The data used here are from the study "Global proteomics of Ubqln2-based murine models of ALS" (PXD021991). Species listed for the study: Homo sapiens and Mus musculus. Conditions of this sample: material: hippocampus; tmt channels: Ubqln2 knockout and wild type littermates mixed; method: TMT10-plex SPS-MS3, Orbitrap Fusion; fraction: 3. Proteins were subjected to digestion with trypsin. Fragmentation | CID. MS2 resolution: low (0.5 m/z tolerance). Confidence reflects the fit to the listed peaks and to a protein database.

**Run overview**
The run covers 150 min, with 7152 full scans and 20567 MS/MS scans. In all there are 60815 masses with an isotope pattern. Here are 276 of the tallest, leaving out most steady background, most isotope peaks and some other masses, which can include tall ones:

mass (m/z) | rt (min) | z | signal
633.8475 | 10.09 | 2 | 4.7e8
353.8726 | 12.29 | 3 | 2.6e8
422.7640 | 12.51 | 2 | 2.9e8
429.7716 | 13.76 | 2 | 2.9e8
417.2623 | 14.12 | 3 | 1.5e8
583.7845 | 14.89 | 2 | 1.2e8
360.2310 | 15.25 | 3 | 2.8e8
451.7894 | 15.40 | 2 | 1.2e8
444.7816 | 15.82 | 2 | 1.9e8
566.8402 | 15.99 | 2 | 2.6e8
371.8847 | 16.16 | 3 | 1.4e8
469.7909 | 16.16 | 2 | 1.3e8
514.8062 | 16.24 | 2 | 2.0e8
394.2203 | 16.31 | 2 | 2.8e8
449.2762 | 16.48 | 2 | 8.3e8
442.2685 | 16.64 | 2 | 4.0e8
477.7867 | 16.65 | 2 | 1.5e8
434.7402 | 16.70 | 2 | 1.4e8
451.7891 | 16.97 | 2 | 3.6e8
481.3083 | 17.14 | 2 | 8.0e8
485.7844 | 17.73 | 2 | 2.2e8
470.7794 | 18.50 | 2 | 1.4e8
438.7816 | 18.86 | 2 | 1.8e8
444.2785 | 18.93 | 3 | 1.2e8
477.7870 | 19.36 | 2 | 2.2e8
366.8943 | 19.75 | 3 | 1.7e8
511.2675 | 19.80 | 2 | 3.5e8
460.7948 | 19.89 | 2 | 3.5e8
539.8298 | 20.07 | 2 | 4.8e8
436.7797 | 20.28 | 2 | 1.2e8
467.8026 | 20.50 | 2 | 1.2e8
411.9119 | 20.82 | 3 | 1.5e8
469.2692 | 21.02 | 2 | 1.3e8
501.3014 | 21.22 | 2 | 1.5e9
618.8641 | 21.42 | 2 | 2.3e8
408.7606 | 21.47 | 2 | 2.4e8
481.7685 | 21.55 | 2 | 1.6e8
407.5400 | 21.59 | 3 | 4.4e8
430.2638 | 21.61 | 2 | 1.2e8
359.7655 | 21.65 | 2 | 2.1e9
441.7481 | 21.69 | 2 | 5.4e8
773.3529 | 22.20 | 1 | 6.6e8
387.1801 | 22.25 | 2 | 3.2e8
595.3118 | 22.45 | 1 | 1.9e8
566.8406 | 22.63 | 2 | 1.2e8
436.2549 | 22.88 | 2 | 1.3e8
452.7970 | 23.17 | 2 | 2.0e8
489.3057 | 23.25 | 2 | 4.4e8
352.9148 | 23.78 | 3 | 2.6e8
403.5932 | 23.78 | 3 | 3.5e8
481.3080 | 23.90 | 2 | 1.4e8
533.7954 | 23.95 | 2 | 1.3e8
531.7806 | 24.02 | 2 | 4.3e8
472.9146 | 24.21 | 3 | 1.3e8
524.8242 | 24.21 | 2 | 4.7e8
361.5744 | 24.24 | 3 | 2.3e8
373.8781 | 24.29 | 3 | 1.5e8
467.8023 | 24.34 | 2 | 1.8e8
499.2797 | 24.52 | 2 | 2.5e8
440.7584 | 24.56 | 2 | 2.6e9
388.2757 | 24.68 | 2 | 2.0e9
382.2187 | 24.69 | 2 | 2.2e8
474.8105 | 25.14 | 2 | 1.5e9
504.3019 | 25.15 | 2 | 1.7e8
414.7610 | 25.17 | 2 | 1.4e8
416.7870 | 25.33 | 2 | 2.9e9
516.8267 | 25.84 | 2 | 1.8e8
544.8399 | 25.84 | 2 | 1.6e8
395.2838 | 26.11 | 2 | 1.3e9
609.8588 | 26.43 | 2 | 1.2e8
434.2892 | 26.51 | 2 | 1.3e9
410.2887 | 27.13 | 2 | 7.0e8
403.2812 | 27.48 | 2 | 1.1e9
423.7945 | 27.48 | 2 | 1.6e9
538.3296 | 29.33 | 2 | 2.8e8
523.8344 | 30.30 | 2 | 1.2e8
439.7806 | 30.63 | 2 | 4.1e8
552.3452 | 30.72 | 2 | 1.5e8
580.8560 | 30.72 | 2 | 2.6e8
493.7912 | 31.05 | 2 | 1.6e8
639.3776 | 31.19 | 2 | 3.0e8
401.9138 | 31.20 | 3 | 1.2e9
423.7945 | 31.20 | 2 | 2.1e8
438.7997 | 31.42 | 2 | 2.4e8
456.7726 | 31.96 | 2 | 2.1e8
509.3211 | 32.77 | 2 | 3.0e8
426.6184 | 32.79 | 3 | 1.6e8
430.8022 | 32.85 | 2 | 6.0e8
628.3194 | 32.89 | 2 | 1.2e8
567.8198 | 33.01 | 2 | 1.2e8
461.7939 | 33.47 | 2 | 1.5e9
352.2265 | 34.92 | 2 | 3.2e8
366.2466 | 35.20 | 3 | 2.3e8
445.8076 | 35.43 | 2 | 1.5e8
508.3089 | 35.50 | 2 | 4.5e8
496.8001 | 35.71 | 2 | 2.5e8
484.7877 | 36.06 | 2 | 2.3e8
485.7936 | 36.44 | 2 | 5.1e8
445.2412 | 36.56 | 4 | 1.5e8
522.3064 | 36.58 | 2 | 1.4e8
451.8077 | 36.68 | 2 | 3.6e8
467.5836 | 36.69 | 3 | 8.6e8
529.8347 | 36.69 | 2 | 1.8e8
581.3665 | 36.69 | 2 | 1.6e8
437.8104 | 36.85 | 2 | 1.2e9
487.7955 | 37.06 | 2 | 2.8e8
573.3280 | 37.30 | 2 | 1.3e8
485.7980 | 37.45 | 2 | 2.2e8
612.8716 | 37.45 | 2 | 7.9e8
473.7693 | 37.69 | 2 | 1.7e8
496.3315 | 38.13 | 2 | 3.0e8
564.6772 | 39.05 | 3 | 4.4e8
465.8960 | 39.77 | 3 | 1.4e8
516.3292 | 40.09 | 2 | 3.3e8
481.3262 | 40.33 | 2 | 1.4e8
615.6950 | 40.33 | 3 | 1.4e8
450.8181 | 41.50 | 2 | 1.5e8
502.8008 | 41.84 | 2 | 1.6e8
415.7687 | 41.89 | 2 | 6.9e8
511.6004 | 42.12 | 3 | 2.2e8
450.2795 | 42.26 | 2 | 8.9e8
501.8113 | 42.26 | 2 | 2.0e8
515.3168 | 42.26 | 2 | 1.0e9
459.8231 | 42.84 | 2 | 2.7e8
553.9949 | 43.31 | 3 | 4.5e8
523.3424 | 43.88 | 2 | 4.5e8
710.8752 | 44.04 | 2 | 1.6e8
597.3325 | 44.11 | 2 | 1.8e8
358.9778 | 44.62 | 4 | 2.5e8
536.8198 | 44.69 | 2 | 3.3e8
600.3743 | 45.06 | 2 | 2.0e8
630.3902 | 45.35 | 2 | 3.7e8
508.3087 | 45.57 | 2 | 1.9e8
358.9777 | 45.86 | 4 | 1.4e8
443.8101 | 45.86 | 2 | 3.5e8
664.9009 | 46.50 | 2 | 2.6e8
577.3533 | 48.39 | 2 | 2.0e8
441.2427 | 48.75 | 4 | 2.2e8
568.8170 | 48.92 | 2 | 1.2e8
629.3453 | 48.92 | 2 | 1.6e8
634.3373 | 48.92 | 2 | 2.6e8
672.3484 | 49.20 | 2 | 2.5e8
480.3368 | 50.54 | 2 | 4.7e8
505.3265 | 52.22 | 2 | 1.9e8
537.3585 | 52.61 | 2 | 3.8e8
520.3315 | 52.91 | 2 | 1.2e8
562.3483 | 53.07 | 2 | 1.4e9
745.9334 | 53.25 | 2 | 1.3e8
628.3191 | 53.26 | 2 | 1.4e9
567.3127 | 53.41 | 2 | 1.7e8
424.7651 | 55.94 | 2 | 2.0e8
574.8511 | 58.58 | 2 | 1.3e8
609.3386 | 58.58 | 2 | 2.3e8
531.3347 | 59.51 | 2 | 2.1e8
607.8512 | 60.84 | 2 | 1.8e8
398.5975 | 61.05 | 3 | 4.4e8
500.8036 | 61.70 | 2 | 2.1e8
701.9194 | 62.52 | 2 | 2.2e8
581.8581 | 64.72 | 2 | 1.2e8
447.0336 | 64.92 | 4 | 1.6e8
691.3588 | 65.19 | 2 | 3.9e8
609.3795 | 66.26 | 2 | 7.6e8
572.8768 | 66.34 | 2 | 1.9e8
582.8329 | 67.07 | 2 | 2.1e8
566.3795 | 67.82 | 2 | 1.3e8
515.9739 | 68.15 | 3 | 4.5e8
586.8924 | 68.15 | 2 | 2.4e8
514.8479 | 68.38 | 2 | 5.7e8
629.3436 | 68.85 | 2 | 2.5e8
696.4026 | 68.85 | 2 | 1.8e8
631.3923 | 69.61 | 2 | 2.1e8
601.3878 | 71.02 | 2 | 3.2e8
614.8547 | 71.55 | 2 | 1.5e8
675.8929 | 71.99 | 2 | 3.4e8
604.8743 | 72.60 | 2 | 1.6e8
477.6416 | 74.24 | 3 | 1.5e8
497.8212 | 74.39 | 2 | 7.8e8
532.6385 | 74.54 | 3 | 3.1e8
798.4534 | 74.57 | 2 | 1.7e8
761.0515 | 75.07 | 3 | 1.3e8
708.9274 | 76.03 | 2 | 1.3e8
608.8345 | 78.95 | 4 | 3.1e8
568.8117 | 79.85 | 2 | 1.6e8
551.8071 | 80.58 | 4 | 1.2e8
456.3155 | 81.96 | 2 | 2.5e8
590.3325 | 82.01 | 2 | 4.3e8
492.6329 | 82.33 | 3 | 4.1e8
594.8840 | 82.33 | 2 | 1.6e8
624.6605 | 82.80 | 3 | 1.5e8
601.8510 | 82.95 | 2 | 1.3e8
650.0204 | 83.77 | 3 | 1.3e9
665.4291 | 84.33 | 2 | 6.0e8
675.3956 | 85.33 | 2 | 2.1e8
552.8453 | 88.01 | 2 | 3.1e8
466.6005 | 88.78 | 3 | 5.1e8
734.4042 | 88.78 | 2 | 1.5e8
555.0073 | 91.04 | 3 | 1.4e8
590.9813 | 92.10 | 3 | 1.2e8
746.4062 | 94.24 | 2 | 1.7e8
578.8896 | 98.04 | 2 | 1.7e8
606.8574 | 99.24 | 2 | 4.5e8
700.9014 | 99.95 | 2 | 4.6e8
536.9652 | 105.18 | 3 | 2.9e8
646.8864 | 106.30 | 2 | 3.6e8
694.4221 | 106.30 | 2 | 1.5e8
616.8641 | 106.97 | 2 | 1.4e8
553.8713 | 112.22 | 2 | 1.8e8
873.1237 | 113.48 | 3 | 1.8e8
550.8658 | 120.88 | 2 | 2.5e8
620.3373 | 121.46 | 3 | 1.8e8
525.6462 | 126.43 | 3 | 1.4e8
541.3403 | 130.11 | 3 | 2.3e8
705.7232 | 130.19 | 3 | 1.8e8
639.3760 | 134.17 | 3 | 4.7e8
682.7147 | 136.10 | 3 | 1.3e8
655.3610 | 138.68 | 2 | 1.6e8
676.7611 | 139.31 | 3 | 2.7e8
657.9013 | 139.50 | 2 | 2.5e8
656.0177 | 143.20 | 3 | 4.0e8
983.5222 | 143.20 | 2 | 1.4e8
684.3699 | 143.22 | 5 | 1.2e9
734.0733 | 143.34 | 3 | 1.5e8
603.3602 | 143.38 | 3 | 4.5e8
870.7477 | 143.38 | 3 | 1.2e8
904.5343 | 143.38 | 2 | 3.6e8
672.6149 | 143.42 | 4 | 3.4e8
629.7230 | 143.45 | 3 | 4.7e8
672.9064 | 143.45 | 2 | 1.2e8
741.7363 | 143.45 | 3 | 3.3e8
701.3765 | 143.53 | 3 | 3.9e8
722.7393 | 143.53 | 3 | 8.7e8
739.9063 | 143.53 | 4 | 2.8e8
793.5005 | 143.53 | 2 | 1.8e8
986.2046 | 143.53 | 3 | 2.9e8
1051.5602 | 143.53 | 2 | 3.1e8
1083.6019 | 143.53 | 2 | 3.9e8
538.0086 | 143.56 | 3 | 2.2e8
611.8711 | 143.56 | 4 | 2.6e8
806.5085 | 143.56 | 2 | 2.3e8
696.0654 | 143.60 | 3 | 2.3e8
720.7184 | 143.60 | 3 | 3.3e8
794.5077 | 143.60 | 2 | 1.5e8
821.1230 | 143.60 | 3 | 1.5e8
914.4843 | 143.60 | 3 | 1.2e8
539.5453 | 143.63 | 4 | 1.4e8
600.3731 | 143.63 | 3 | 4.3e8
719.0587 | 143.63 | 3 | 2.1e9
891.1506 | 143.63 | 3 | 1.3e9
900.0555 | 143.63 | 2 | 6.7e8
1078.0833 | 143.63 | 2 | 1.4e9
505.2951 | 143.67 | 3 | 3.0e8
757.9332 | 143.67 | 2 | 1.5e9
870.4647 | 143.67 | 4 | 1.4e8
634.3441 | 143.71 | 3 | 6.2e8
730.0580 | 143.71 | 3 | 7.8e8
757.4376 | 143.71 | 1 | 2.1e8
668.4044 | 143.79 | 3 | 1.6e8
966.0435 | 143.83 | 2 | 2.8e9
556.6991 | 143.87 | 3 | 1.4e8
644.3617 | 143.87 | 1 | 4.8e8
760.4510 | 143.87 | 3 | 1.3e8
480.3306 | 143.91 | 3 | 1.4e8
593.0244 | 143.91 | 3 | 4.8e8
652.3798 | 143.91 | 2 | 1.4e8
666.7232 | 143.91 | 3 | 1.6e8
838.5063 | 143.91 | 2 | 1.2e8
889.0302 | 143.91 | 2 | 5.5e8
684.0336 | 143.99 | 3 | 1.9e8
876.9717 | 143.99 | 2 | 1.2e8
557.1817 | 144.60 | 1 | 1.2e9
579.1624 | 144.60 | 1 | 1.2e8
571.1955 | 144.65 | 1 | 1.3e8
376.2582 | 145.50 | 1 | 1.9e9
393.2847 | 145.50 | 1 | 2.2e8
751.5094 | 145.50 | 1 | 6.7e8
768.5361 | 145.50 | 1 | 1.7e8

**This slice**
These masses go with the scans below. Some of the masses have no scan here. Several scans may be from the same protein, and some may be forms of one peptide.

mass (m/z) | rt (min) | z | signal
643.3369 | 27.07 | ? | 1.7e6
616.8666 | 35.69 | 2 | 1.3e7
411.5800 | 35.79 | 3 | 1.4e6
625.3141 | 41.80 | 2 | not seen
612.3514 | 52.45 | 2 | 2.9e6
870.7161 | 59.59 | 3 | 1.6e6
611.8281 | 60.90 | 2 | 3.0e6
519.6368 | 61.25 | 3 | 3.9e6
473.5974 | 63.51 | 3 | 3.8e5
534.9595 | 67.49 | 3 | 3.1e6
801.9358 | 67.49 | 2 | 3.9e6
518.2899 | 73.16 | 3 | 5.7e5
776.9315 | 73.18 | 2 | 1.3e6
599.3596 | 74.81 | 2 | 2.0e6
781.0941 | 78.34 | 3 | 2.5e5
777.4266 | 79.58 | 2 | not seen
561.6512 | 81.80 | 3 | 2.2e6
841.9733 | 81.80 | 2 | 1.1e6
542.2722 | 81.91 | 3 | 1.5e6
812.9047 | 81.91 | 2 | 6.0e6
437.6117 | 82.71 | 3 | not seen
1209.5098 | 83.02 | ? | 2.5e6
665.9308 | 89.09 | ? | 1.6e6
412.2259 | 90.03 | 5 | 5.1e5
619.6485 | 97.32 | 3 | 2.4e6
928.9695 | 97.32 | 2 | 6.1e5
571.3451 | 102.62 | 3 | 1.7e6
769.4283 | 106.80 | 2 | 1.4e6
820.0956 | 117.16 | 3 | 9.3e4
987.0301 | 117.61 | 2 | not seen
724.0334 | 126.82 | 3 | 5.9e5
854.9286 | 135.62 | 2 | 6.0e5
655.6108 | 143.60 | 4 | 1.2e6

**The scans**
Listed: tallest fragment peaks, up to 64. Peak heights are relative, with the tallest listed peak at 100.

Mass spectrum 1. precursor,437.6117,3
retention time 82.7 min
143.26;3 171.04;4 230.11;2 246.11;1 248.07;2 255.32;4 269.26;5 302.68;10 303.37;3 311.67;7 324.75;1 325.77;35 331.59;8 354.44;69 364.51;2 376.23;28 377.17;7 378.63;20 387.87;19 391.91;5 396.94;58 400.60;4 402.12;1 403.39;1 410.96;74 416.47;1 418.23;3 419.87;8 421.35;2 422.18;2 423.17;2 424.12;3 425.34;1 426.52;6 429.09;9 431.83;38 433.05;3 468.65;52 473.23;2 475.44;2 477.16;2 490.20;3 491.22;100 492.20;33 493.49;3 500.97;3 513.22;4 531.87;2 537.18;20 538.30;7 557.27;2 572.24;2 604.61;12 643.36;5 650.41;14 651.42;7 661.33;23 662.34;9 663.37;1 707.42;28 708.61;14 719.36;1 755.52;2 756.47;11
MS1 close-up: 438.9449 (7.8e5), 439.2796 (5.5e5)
Likeliest peptide: (+229.16)-HGLLGIDK(+229.16) (confidence 99%)
Ion assignments: 269.26 b3++, 302.68 y3++, 325.77 b4++, 331.59 y4++, 354.44 b5++, 376.23 y1+, 377.17 y1+ M+1, 387.87 y5++, 410.96 b6++, 424.12 b2+, 431.83 precursor-H2O+++, 468.65 b7++, 491.22 y2+, 492.20 y2+ M+1, 537.18 b3+, 538.30 b3+ M+1, 643.36 y4-H2O+, 650.41 b4+, 651.42 b4+ M+1, 661.33 y4+, 662.34 y4+ M+1, 707.42 b5+, 708.61 b5+ M+1, 756.47 y5-H2O+

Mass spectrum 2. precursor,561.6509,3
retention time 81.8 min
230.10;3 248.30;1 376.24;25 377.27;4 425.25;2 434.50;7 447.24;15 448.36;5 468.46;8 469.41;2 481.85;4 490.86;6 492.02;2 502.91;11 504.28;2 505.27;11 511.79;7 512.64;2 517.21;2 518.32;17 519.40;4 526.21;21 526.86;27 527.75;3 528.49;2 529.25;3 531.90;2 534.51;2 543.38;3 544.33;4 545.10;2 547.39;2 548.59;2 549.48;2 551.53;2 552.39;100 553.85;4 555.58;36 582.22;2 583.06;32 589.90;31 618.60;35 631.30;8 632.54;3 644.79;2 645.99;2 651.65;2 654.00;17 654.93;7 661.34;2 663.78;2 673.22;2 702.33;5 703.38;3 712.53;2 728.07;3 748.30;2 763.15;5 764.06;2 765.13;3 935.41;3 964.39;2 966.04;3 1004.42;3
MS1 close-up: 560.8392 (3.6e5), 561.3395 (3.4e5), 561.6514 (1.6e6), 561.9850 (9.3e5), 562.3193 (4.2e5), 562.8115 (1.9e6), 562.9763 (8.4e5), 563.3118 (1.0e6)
Likeliest peptide: (+229.16)-QYTEAISVGEK(+229.16) (confidence 99%)
Ion assignments: 376.24 y1+, 377.27 y1+ M+1, 468.46 b6++, 502.91 b7-H2O++, 505.27 y2+, 511.79 b7++, 544.33 y3-H2O+, 552.39 b8-H2O++, 555.58 precursor-H2O+++, 589.90 b9++, 935.41 b6+

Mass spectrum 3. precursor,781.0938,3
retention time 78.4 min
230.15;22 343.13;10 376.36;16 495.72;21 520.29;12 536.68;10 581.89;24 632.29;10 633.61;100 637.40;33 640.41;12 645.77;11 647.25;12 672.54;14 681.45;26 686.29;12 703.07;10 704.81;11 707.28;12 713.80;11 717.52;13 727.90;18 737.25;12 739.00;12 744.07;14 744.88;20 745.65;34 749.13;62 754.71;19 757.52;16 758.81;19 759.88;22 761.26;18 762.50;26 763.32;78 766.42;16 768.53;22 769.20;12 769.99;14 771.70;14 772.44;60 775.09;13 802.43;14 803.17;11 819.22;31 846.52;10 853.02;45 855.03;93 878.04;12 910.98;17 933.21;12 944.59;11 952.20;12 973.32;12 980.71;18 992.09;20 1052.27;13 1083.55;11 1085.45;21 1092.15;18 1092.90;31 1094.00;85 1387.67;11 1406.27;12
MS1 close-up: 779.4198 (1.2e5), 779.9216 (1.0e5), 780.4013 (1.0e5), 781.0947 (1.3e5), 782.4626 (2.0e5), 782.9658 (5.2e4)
Likeliest peptide: (+229.16)-EYDTLEAQTAK(+229.16)PC(+57.02)K(+229.16) (confidence 99%)
Ion assignments: 376.36 y1+, 633.61 y3+, 637.40 b3+, 645.77 y7++, 681.45 y8++, 745.65 y9++, 802.43 y10++, 853.02 y11++, 855.03 b11++, 910.98 y12++, 992.09 y13++

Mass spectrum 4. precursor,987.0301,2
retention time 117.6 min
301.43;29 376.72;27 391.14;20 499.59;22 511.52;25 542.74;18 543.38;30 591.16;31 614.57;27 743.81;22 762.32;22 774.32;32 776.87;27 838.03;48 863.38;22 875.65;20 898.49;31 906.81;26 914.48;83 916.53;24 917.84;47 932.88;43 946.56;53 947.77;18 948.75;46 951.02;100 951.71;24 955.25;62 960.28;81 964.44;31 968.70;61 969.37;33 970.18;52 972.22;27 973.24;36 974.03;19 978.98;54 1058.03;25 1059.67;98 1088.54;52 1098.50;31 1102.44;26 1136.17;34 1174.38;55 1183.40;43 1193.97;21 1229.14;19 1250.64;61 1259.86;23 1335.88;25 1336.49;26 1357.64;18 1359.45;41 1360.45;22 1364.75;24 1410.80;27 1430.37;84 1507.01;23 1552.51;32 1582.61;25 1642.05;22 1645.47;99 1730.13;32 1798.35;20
Likeliest peptide: (+229.16)-VTIANADLALAQGDTDR (confidence 99%)
Ion assignments: 391.14 y3+, 543.38 b3+, 762.32 y7+, 914.48 b7+, 946.56 y9+, 1059.67 y10+, 1098.50 b9+, 1174.38 y11+, 1359.45 y13+, 1360.45 y13+ M+1, 1410.80 b12+, 1430.37 y14+, 1582.61 b14+

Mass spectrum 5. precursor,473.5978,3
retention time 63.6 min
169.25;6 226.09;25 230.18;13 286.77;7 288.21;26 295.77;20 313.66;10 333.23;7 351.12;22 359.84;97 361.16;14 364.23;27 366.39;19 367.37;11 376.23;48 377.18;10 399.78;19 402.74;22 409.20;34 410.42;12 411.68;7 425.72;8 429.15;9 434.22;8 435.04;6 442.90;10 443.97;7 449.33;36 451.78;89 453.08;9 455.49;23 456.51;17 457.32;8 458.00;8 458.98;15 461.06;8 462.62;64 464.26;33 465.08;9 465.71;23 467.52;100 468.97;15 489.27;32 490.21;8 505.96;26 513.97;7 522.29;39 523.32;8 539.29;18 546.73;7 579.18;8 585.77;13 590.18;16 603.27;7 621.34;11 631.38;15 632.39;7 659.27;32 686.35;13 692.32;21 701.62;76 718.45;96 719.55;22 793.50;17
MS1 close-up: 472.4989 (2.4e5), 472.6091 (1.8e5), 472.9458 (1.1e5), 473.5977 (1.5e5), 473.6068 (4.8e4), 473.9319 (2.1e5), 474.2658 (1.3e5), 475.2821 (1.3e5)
Likeliest peptide: (+229.16)-MDPQPVLPHR (confidence 98%)
Ion assignments: 333.23 a1+, 359.84 y6++, 361.16 b1+, 399.78 b5++, 409.20 y3+, 449.33 b6++, 467.52 precursor-H2O+++, 505.96 b7++, 522.29 y4+, 523.32 y4+ M+1, 621.34 y5+, 718.45 y6+, 719.55 y6+ M+1

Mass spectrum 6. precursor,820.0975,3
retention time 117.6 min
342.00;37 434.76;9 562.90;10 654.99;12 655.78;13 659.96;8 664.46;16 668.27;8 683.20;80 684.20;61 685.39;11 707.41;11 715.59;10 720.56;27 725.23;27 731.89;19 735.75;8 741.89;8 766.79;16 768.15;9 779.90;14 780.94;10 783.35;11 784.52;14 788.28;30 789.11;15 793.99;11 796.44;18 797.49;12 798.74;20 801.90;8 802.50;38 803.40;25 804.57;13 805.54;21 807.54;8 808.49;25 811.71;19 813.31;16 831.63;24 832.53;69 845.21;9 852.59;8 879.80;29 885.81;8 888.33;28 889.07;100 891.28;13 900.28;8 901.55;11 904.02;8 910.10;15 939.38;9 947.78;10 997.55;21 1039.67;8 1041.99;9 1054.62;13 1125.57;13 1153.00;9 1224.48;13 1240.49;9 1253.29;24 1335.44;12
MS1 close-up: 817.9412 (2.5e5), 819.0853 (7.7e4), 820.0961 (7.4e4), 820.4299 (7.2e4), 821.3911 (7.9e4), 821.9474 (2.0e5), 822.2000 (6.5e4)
Likeliest peptide: (+229.16)-GGPGGAVGSGAGPTPELALPPC(+57.02)GPR (confidence 90%)
Ion assignments: 342.00 y6++, 683.20 y6+, 707.41 b7-H2O+, 725.23 b7+, 766.79 y15++, 796.44 y7+ or b17++, 997.55 b11+, 1054.62 b12+

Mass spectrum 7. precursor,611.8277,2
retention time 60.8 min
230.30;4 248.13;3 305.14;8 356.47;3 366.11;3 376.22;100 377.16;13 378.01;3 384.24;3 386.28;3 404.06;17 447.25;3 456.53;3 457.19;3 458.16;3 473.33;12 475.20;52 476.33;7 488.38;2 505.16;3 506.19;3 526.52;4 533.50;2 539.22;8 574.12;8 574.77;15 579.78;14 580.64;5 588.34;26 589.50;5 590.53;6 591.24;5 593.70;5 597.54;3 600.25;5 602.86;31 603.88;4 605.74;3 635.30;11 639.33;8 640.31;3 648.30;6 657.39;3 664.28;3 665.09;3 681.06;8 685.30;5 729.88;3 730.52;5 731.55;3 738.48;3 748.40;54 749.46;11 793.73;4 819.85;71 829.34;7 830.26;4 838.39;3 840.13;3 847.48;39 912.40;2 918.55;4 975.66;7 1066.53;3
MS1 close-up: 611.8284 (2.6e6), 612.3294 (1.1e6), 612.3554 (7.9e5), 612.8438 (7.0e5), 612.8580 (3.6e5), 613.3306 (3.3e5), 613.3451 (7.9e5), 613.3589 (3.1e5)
Likeliest peptide: C(+57.02)SGVAC(+57.02)LVK(+229.16) (confidence 99%)
Ion assignments: 248.13 b2+, 305.14 b3+, 376.22 y1+, 377.16 y1+ M+1, 386.28 b4-H2O+, 404.06 b4+, 457.19 b5-H2O+, 475.20 b5+ or y2+, 588.34 y3+, 589.50 y3+ M+1, 602.86 precursor-H2O++, 635.30 b6+, 748.40 y4+, 749.46 y4+ M+1, 819.85 y5+, 829.34 b8-H2O+, 830.26 b8-H2O+ M+1, 847.48 b8+, 918.55 y6+, 975.66 y7+

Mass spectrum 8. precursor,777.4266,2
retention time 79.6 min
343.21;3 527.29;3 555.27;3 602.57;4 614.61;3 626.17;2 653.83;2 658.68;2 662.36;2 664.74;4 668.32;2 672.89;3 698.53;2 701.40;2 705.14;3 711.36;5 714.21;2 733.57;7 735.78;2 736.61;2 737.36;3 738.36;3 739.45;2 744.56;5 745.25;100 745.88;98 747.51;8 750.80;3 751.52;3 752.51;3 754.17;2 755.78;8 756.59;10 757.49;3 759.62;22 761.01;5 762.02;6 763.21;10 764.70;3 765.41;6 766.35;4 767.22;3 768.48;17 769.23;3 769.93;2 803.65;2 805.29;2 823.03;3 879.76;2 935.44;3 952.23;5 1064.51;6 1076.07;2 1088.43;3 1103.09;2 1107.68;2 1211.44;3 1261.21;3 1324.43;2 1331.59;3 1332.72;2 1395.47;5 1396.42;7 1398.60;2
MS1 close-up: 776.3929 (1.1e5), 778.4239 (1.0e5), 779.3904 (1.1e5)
Likeliest peptide: (+229.16)-LM(+15.99)ELAC(+57.02)NTK(+229.16) (confidence 90%)
Ion assignments: 343.21 b1+, 751.52 y4+, 768.48 precursor-H2O++, 803.65 b5+, 1064.51 y7+

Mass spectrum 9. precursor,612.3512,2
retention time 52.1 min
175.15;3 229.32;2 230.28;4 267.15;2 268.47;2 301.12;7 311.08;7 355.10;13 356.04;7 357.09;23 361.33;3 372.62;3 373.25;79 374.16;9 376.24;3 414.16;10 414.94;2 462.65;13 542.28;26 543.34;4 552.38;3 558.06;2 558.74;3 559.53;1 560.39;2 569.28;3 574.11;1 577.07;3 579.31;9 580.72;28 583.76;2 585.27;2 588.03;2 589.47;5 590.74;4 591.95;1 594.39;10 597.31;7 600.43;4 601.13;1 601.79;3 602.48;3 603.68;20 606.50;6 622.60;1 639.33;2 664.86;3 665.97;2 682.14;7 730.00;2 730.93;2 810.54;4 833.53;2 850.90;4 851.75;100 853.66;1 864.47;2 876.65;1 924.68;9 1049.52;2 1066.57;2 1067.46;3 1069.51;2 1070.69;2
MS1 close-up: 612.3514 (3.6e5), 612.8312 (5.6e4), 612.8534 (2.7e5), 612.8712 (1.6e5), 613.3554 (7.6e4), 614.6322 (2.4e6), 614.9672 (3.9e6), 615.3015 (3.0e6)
Likeliest peptide: (+229.16)-ALQPPDPTR (confidence 99%)
Ion assignments: 175.15 y1+, 301.12 b1+, 355.10 y3-H2O+, 373.25 y3+, 374.16 y3+ M+1, 414.16 b2+, 462.65 y8++, 542.28 b3+, 543.34 b3+ M+1, 682.14 y6+, 810.54 y7+, 851.75 b6+

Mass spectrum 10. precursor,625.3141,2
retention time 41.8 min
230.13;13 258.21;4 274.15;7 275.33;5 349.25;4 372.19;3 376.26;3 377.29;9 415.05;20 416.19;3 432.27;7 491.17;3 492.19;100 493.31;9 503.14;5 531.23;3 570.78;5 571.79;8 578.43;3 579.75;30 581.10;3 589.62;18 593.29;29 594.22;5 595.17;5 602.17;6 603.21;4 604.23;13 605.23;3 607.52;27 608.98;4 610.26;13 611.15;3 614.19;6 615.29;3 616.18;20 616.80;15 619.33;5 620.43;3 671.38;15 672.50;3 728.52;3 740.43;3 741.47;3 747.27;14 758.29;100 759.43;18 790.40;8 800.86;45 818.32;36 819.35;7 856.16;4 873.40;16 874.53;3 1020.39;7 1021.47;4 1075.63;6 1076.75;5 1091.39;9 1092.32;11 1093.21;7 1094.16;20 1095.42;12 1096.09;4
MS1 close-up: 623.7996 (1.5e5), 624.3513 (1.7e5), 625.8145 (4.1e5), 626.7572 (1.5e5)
Likeliest peptide: (+229.16)-FDSPAAPC(+57.02)R (confidence 99%)
Ion assignments: 349.25 a1+, 377.29 b1+, 415.05 y3-NH3+, 416.19 y3-NH3+ M+1, 432.27 y3+, 492.19 b2+, 493.31 b2+ M+1, 503.14 y4+, 616.18 precursor-H2O++, 671.38 y6+, 672.50 y6+ M+1, 740.43 y7-H2O+, 747.27 b5+, 758.29 y7+, 759.43 y7+ M+1, 790.40 a6+, 818.32 b6+, 819.35 b6+ M+1, 873.40 y8+, 874.53 y8+ M+1, 1075.63 b8+, 1076.75 b8+ M+1

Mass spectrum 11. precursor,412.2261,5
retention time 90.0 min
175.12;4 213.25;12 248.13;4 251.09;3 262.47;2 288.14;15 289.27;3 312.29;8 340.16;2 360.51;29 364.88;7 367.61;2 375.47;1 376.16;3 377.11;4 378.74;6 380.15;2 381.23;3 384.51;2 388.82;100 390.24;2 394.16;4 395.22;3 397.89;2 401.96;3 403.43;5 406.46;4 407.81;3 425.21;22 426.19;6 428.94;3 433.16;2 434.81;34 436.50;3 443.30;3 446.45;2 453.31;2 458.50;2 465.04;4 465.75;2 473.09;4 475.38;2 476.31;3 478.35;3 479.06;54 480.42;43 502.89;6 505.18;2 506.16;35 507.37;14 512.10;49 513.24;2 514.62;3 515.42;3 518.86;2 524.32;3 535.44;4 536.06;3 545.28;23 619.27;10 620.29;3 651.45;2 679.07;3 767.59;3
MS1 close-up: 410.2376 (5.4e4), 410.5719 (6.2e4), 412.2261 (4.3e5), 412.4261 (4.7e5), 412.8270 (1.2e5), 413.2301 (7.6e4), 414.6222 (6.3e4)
Likeliest peptide: unidentified

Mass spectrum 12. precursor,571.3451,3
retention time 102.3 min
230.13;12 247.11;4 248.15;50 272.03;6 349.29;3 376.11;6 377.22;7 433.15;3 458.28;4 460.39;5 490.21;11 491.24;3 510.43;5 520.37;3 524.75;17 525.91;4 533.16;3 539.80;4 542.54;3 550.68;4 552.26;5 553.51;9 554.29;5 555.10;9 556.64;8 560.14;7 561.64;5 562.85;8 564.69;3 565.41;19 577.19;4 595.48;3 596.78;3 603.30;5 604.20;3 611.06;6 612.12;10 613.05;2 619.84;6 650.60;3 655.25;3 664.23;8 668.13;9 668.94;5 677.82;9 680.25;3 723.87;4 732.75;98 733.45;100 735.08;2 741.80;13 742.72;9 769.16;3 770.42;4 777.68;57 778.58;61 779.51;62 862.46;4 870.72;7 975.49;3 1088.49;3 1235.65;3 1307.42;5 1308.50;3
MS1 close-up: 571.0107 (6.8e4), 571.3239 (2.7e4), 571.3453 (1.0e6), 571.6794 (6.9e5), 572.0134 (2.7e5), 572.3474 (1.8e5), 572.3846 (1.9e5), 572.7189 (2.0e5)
Likeliest peptide: no confident match

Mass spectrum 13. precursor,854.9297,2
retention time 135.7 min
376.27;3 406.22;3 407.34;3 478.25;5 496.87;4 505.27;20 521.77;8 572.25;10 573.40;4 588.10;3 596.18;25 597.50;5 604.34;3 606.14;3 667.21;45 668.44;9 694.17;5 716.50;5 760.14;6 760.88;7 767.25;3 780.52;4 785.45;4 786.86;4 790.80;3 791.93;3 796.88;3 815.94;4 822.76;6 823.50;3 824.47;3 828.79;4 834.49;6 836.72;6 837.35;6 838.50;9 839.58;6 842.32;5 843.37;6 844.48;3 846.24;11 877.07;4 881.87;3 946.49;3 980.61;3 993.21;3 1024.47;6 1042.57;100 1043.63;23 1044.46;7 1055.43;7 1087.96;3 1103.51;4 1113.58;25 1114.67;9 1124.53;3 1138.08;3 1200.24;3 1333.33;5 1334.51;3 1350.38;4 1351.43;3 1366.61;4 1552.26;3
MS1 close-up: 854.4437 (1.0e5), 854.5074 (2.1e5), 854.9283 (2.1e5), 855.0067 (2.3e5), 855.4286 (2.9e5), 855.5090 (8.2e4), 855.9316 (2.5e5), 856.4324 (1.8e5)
Likeliest peptide: (+42.01)-M(+15.99)FC(+57.02)VAPPELETK(+229.16) (confidence 90%)
Ion assignments: 376.27 y1+, 521.77 y7++, 596.18 b4+, 667.21 b5+, 843.37 b7-H2O+, 844.48 b7-H2O+ M+1, 1024.47 y7-H2O+, 1042.57 y7+, 1043.63 y7+ M+1, 1103.51 b9+, 1113.58 y8+, 1114.67 y8+ M+1

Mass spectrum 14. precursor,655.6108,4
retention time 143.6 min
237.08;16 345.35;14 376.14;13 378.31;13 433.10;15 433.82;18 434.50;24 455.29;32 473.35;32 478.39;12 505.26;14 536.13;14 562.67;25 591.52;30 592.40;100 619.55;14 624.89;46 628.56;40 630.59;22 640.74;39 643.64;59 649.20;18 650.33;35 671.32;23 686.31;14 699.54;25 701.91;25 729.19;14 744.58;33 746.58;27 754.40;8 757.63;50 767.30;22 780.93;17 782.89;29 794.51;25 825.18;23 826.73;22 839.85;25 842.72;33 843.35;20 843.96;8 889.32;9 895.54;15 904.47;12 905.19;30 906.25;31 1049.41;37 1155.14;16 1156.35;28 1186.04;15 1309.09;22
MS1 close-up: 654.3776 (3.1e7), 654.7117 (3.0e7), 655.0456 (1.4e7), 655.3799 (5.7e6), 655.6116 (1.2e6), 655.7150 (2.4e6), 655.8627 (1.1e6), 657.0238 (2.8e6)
Likeliest peptide: no reliable match

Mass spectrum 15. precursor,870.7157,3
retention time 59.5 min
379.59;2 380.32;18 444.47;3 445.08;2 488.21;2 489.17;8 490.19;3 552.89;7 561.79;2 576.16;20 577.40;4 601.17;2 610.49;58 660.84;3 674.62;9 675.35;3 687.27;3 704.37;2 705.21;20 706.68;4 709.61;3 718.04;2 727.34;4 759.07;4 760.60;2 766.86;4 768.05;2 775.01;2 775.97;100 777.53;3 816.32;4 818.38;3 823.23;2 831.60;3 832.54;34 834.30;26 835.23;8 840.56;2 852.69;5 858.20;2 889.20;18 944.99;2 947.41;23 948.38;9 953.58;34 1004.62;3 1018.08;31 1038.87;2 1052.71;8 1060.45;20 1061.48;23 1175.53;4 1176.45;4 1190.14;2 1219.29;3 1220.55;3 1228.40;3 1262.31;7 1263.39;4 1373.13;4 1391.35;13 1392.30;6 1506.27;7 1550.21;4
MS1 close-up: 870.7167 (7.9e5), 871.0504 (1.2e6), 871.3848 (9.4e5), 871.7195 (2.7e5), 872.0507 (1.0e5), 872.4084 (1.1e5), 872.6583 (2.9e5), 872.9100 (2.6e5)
Likeliest peptide: (+229.16)-EREDESEDESDILEESPC(+57.02)GR (confidence 99%)
Ion assignments: 380.32 b4++, 489.17 y4+, 490.19 y4+ M+1, 552.89 b7++, 576.16 y5+, 610.49 b8++, 674.62 b9++, 705.21 y6+, 766.86 b11-H2O++, 775.97 b11++, 816.32 y7-H2O+, 818.38 y14++, 823.23 b12-H2O++, 832.54 b12++, 834.30 y7+, 835.23 y7+ M+1, 889.20 b13++, 947.41 y8+ or a6+, 953.58 b14++, 1018.08 b15++, 1060.45 y9+, 1061.48 b16++, 1175.53 y10+, 1176.45 y10+ M+1, 1391.35 y12+, 1392.30 y12+ M+1

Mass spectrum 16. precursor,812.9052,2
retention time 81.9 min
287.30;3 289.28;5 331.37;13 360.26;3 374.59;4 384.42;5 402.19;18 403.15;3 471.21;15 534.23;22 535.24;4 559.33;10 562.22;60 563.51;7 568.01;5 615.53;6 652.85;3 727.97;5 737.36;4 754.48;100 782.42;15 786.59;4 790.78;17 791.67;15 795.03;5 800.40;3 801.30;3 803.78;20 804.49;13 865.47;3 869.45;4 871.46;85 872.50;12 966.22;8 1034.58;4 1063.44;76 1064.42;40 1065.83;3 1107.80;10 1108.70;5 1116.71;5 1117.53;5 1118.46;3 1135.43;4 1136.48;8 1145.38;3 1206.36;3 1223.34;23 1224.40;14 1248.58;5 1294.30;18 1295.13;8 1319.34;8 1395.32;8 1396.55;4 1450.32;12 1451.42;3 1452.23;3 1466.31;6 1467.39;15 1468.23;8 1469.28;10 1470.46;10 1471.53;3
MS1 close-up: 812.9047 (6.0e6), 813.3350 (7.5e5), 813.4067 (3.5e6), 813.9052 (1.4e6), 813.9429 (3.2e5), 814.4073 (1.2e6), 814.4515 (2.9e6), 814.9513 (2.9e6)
Likeliest peptide: (+229.16)-TAC(+57.02)PPDYTLAMR (confidence 99%)
Ion assignments: 331.37 b1+, 402.19 b2+, 403.15 b2+ M+1, 534.23 a3+, 562.22 b3+, 737.36 y6-NH3+, 754.48 y6+, 803.78 precursor-H2O++, 869.45 y7+, 871.46 b6+, 872.50 b6+ M+1, 966.22 y8+, 1034.58 b7+, 1063.44 y9+, 1064.42 y9+ M+1, 1117.53 b8-H2O+, 1118.46 b8-H2O+ M+1, 1135.43 b8+, 1206.36 y10-NH3+, 1223.34 y10+, 1224.40 y10+ M+1, 1248.58 b9+, 1294.30 y11+, 1295.13 y11+ M+1, 1319.34 b10+

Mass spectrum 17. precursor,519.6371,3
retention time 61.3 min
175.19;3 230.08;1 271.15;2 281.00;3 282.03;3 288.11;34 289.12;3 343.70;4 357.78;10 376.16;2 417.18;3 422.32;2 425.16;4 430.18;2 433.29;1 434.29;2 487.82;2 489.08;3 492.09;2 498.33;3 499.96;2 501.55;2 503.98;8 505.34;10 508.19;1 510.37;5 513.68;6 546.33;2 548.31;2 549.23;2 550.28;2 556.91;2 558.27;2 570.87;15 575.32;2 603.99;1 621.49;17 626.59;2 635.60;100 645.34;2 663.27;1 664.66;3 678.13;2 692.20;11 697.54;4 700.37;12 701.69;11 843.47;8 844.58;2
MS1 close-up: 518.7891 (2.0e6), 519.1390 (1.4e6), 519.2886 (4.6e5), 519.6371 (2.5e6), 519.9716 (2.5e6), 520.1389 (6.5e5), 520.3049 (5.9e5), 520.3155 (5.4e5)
Likeliest peptide: (+229.16)-LSQRPTVEELR (confidence 99%)
Ion assignments: 175.19 y1+, 271.15 y2-NH3+, 288.11 y2+, 357.78 b4++, 417.18 y3+, 430.18 b2+, 546.33 y4+, 570.87 b8++, 635.60 b9++, 645.34 y5+, 692.20 b10++, 843.47 y7+, 844.58 y7+ M+1

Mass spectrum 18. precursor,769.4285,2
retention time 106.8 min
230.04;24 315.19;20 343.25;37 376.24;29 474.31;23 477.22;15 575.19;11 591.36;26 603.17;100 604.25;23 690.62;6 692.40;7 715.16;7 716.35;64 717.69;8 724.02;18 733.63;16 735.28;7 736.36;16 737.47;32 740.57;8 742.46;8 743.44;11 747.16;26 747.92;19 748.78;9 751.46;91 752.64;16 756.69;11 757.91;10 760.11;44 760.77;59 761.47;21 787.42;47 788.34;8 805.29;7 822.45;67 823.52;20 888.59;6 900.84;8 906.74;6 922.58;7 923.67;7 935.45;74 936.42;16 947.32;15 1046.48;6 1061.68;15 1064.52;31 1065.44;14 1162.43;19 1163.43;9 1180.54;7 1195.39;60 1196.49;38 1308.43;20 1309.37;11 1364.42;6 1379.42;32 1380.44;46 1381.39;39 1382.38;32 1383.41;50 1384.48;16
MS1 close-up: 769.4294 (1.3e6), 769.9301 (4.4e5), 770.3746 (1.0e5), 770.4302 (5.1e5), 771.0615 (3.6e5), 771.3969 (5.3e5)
Relative to scan 8, the neutral mass is about 16.00 Da lighter. The peaks in common include scan 8's b1+, y4+ and y7+. Moved by the same mass: scan 8's b5+ to 787.42.
Likeliest peptide: (+229.16)-LMELAC(+57.02)NTK(+229.16) (confidence 99%)
Ion assignments: 315.19 a1+, 343.25 b1+, 376.24 y1+, 474.31 b2+, 477.22 y2+, 575.19 a3+, 591.36 y3+, 603.17 b3+, 604.25 b3+ M+1, 716.35 b4+, 751.46 y4+, 752.64 y4+ M+1, 760.77 precursor-H2O++, 787.42 b5+, 788.34 b5+ M+1, 805.29 y5-NH3+, 822.45 y5+, 823.52 y5+ M+1, 935.45 y6+, 936.42 y6+ M+1, 947.32 b6+, 1046.48 y7-H2O+, 1064.52 y7+, 1065.44 y7+ M+1, 1162.43 b8+, 1163.43 b8+ M+1, 1195.39 y8+, 1196.49 y8+ M+1

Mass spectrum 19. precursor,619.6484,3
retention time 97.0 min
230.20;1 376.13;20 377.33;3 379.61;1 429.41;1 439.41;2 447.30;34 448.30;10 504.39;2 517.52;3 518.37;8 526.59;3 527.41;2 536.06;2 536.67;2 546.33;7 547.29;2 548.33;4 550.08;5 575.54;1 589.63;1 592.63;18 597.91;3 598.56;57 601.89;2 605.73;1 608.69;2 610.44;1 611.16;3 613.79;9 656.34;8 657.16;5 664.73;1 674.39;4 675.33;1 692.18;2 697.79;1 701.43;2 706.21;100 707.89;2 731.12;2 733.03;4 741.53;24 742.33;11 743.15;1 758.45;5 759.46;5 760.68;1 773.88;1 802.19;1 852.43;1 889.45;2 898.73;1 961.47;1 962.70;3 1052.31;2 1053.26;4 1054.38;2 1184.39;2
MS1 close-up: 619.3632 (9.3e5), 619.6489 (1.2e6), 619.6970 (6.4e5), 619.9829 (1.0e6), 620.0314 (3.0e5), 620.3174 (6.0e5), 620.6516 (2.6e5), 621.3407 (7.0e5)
Likeliest peptide: (+229.16)-C(+57.02)EDPASYMQVAK(+229.16) (confidence 99%)
Ion assignments: 376.13 y1+, 447.30 y2+, 448.30 y2+ M+1, 526.59 b7++, 546.33 y3+, 547.29 y3+ M+1, 592.63 b8++, 613.79 precursor-H2O+++, 656.34 b9++ or y4-H2O+, 674.39 y4+, 675.33 y4+ M+1, 706.21 b10++, 741.53 b11++, 1052.31 b7+

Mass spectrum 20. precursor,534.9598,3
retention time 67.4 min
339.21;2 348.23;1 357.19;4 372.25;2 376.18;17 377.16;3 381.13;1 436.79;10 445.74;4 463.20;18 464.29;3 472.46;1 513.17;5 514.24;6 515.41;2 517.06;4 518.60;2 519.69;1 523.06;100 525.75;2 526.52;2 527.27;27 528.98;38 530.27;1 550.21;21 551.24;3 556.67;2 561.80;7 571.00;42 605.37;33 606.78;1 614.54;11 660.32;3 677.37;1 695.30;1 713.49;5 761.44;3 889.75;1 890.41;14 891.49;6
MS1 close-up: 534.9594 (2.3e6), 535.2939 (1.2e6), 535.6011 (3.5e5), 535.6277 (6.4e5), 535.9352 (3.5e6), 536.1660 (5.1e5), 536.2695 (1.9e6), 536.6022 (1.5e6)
Likeliest peptide: (+229.16)-TDTLTEYSSK(+229.16) (confidence 99%)
Ion assignments: 357.19 y4++, 376.18 y1+, 377.16 y1+ M+1, 436.79 b6-H2O++, 445.74 b6++, 463.20 y2+, 464.29 y2+ M+1, 527.27 b7++, 550.21 y3+, 551.24 y3+ M+1, 561.80 b8-H2O++, 571.00 b8++, 605.37 b9-H2O++, 614.54 b9++, 660.32 b4+, 713.49 y4+, 761.44 b5+, 890.41 b6+, 891.49 b6+ M+1

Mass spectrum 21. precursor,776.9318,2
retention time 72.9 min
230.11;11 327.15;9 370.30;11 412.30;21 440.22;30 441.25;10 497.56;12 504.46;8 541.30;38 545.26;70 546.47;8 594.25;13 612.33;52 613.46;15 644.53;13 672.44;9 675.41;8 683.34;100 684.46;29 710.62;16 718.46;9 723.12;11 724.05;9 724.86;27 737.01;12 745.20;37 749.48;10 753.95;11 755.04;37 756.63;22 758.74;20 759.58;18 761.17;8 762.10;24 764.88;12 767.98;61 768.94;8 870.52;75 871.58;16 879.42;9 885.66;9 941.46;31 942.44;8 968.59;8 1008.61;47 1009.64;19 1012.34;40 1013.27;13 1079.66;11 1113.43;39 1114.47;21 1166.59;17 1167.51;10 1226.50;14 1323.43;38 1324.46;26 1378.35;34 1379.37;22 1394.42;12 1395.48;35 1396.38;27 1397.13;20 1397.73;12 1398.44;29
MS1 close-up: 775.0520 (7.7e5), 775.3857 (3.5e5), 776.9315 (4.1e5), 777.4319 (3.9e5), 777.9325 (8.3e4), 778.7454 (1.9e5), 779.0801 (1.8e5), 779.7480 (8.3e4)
Likeliest peptide: (+229.16)-PLTAAPVEASPDR (confidence 99%)
Ion assignments: 327.15 b1+, 412.30 a2+, 440.22 b2+, 441.25 b2+ M+1, 541.30 b3+, 545.26 y5+, 594.25 b4-H2O+, 612.33 b4+, 613.46 b4+ M+1, 683.34 b5+, 684.46 b5+ M+1, 767.98 precursor-H2O++, 870.52 y8+, 871.58 y8+ M+1, 879.42 b7+, 941.46 y9+, 942.44 y9+ M+1, 1008.61 b8+, 1009.64 b8+ M+1, 1012.34 y10+, 1013.27 y10+ M+1, 1079.66 b9+, 1113.43 y11+, 1114.47 y11+ M+1, 1166.59 b10+, 1167.51 b10+ M+1, 1226.50 y12+

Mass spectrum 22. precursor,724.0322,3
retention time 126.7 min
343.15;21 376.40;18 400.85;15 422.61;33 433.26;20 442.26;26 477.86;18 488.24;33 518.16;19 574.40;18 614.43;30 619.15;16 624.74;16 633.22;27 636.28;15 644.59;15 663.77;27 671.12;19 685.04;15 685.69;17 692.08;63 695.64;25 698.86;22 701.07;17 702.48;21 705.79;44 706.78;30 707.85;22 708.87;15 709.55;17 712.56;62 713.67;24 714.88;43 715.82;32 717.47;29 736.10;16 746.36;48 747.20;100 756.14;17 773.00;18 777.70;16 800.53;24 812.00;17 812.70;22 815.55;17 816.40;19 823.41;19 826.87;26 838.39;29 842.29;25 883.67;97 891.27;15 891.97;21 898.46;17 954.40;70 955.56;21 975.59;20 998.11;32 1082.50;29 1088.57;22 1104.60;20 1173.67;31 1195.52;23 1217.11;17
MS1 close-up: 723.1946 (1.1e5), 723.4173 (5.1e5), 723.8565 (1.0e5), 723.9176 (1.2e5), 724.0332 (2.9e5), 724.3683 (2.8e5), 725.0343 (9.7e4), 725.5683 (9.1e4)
Likeliest peptide: (+229.16)-EEMQPMLQAHLDELTR (confidence 99%)
Ion assignments: 422.61 b5++, 442.26 y7++, 477.86 y8++, 488.24 b2+, 518.16 y4+, 619.15 b3+, 633.22 y5+, 644.59 b9++, 663.77 y11++, 712.56 y12++, 746.36 y6+, 747.20 b4+, 816.40 a5+, 826.87 b12++, 954.40 y8+, 955.56 y8+ M+1, 1082.50 y9+, 1088.57 b7+, 1195.52 y10+

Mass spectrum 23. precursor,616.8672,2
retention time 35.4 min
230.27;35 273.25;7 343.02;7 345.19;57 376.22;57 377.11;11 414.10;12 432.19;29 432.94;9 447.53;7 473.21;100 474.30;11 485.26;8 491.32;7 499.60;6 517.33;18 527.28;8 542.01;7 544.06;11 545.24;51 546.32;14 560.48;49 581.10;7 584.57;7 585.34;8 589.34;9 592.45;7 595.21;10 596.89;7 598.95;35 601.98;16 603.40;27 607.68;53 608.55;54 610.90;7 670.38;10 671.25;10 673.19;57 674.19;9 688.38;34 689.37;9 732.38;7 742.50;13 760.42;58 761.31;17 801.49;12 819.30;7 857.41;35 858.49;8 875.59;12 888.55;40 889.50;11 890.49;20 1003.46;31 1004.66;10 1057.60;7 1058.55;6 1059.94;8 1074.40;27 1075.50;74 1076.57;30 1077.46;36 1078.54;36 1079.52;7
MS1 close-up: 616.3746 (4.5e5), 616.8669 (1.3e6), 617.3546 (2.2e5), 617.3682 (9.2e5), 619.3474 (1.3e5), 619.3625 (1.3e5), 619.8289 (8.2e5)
Likeliest peptide: (+229.16)-DSIQSPK(+229.16) (confidence 99%)
Ion assignments: 345.19 b1+, 376.22 y1+, 377.11 y1+ M+1, 414.10 b2-H2O+, 432.19 b2+, 473.21 y2+, 474.30 y2+ M+1, 517.33 a3+, 527.28 b3-H2O+, 545.24 b3+, 546.32 b3+ M+1, 560.48 y3+, 607.68 precursor-H2O++, 670.38 y4-H2O+, 673.19 b4+, 674.19 b4+ M+1, 688.38 y4+, 689.37 y4+ M+1, 732.38 a5+, 760.42 b5+, 761.31 b5+ M+1, 801.49 y5+, 857.41 b6+, 858.49 b6+ M+1, 888.55 y6+, 889.50 y6+ M+1

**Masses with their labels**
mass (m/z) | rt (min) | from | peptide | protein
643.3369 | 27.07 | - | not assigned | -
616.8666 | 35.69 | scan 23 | (+229.16)-DSIQSPK(+229.16) | Rab11fip5
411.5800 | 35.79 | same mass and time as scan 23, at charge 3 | (+229.16)-DSIQSPK(+229.16) | Rab11fip5
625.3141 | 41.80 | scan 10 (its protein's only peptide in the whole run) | (+229.16)-FDSPAAPC(+57.02)R | Tprn (rests on one peptide)
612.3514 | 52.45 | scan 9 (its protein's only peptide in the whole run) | (+229.16)-ALQPPDPTR | Hscb (rests on one peptide)
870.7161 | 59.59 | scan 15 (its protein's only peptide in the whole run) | (+229.16)-EREDESEDESDILEESPC(+57.02)GR | Nrbp2 (rests on one peptide)
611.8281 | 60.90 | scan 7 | C(+57.02)SGVAC(+57.02)LVK(+229.16) | Wasl
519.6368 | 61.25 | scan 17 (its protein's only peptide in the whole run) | (+229.16)-LSQRPTVEELR | Phactr1 (rests on one peptide)
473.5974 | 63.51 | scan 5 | (+229.16)-MDPQPVLPHR | Robo2
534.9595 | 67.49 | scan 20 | (+229.16)-TDTLTEYSSK(+229.16) | Adgrl3
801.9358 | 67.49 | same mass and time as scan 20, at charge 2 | (+229.16)-TDTLTEYSSK(+229.16) | Adgrl3
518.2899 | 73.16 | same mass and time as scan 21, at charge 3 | (+229.16)-PLTAAPVEASPDR | Rab11fip5
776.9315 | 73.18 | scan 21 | (+229.16)-PLTAAPVEASPDR | Rab11fip5
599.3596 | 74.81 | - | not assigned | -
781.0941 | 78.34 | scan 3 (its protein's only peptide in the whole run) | (+229.16)-EYDTLEAQTAK(+229.16)PC(+57.02)K(+229.16) | Cers1 (rests on one peptide)
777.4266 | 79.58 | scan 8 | (+229.16)-LM(+15.99)ELAC(+57.02)NTK(+229.16) | Rabgap1
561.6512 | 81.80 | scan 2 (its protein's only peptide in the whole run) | (+229.16)-QYTEAISVGEK(+229.16) | Cnot10 (rests on one peptide)
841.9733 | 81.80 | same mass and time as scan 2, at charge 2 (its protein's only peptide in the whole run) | (+229.16)-QYTEAISVGEK(+229.16) | Cnot10 (rests on one peptide)
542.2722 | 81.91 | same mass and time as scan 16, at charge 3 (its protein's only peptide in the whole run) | (+229.16)-TAC(+57.02)PPDYTLAMR | Nlgn1 (rests on one peptide)
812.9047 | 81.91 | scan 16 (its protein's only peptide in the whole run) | (+229.16)-TAC(+57.02)PPDYTLAMR | Nlgn1 (rests on one peptide)
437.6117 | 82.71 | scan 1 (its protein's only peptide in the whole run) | (+229.16)-HGLLGIDK(+229.16) | Atg2b (rests on one peptide)
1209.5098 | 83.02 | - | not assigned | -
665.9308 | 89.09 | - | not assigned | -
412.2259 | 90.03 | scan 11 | not assigned | -
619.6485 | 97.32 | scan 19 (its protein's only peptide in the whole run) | (+229.16)-C(+57.02)EDPASYMQVAK(+229.16) | Slc30a1 (rests on one peptide)
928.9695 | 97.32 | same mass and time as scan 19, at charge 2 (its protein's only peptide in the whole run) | (+229.16)-C(+57.02)EDPASYMQVAK(+229.16) | Slc30a1 (rests on one peptide)
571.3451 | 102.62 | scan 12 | not assigned | -
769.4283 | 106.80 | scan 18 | (+229.16)-LMELAC(+57.02)NTK(+229.16) | Rabgap1
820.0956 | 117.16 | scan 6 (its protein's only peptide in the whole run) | (+229.16)-GGPGGAVGSGAGPTPELALPPC(+57.02)GPR | Ccdc85b (rests on one peptide)
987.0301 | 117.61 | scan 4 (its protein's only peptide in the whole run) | (+229.16)-VTIANADLALAQGDTDR | Ttc21b (rests on one peptide)
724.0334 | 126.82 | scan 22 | (+229.16)-EEMQPMLQAHLDELTR | Robo2
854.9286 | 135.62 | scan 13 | (+42.01)-M(+15.99)FC(+57.02)VAPPELETK(+229.16) | Prpsap2
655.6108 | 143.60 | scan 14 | not assigned | -

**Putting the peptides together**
- Scans 5 and 22: 2 peptides of Roundabout homolog 2 (Robo2, Q7TPD3). These scans cover residues 1162-1177 and 1299-1308 of its 1470 residues.
- Scans 21 and 23: 2 peptides of Rab11 family-interacting protein 5 (Rab11fip5, Q6ZQ33). These scans cover residues 327-333 and 1229-1241 of its 1353 residues.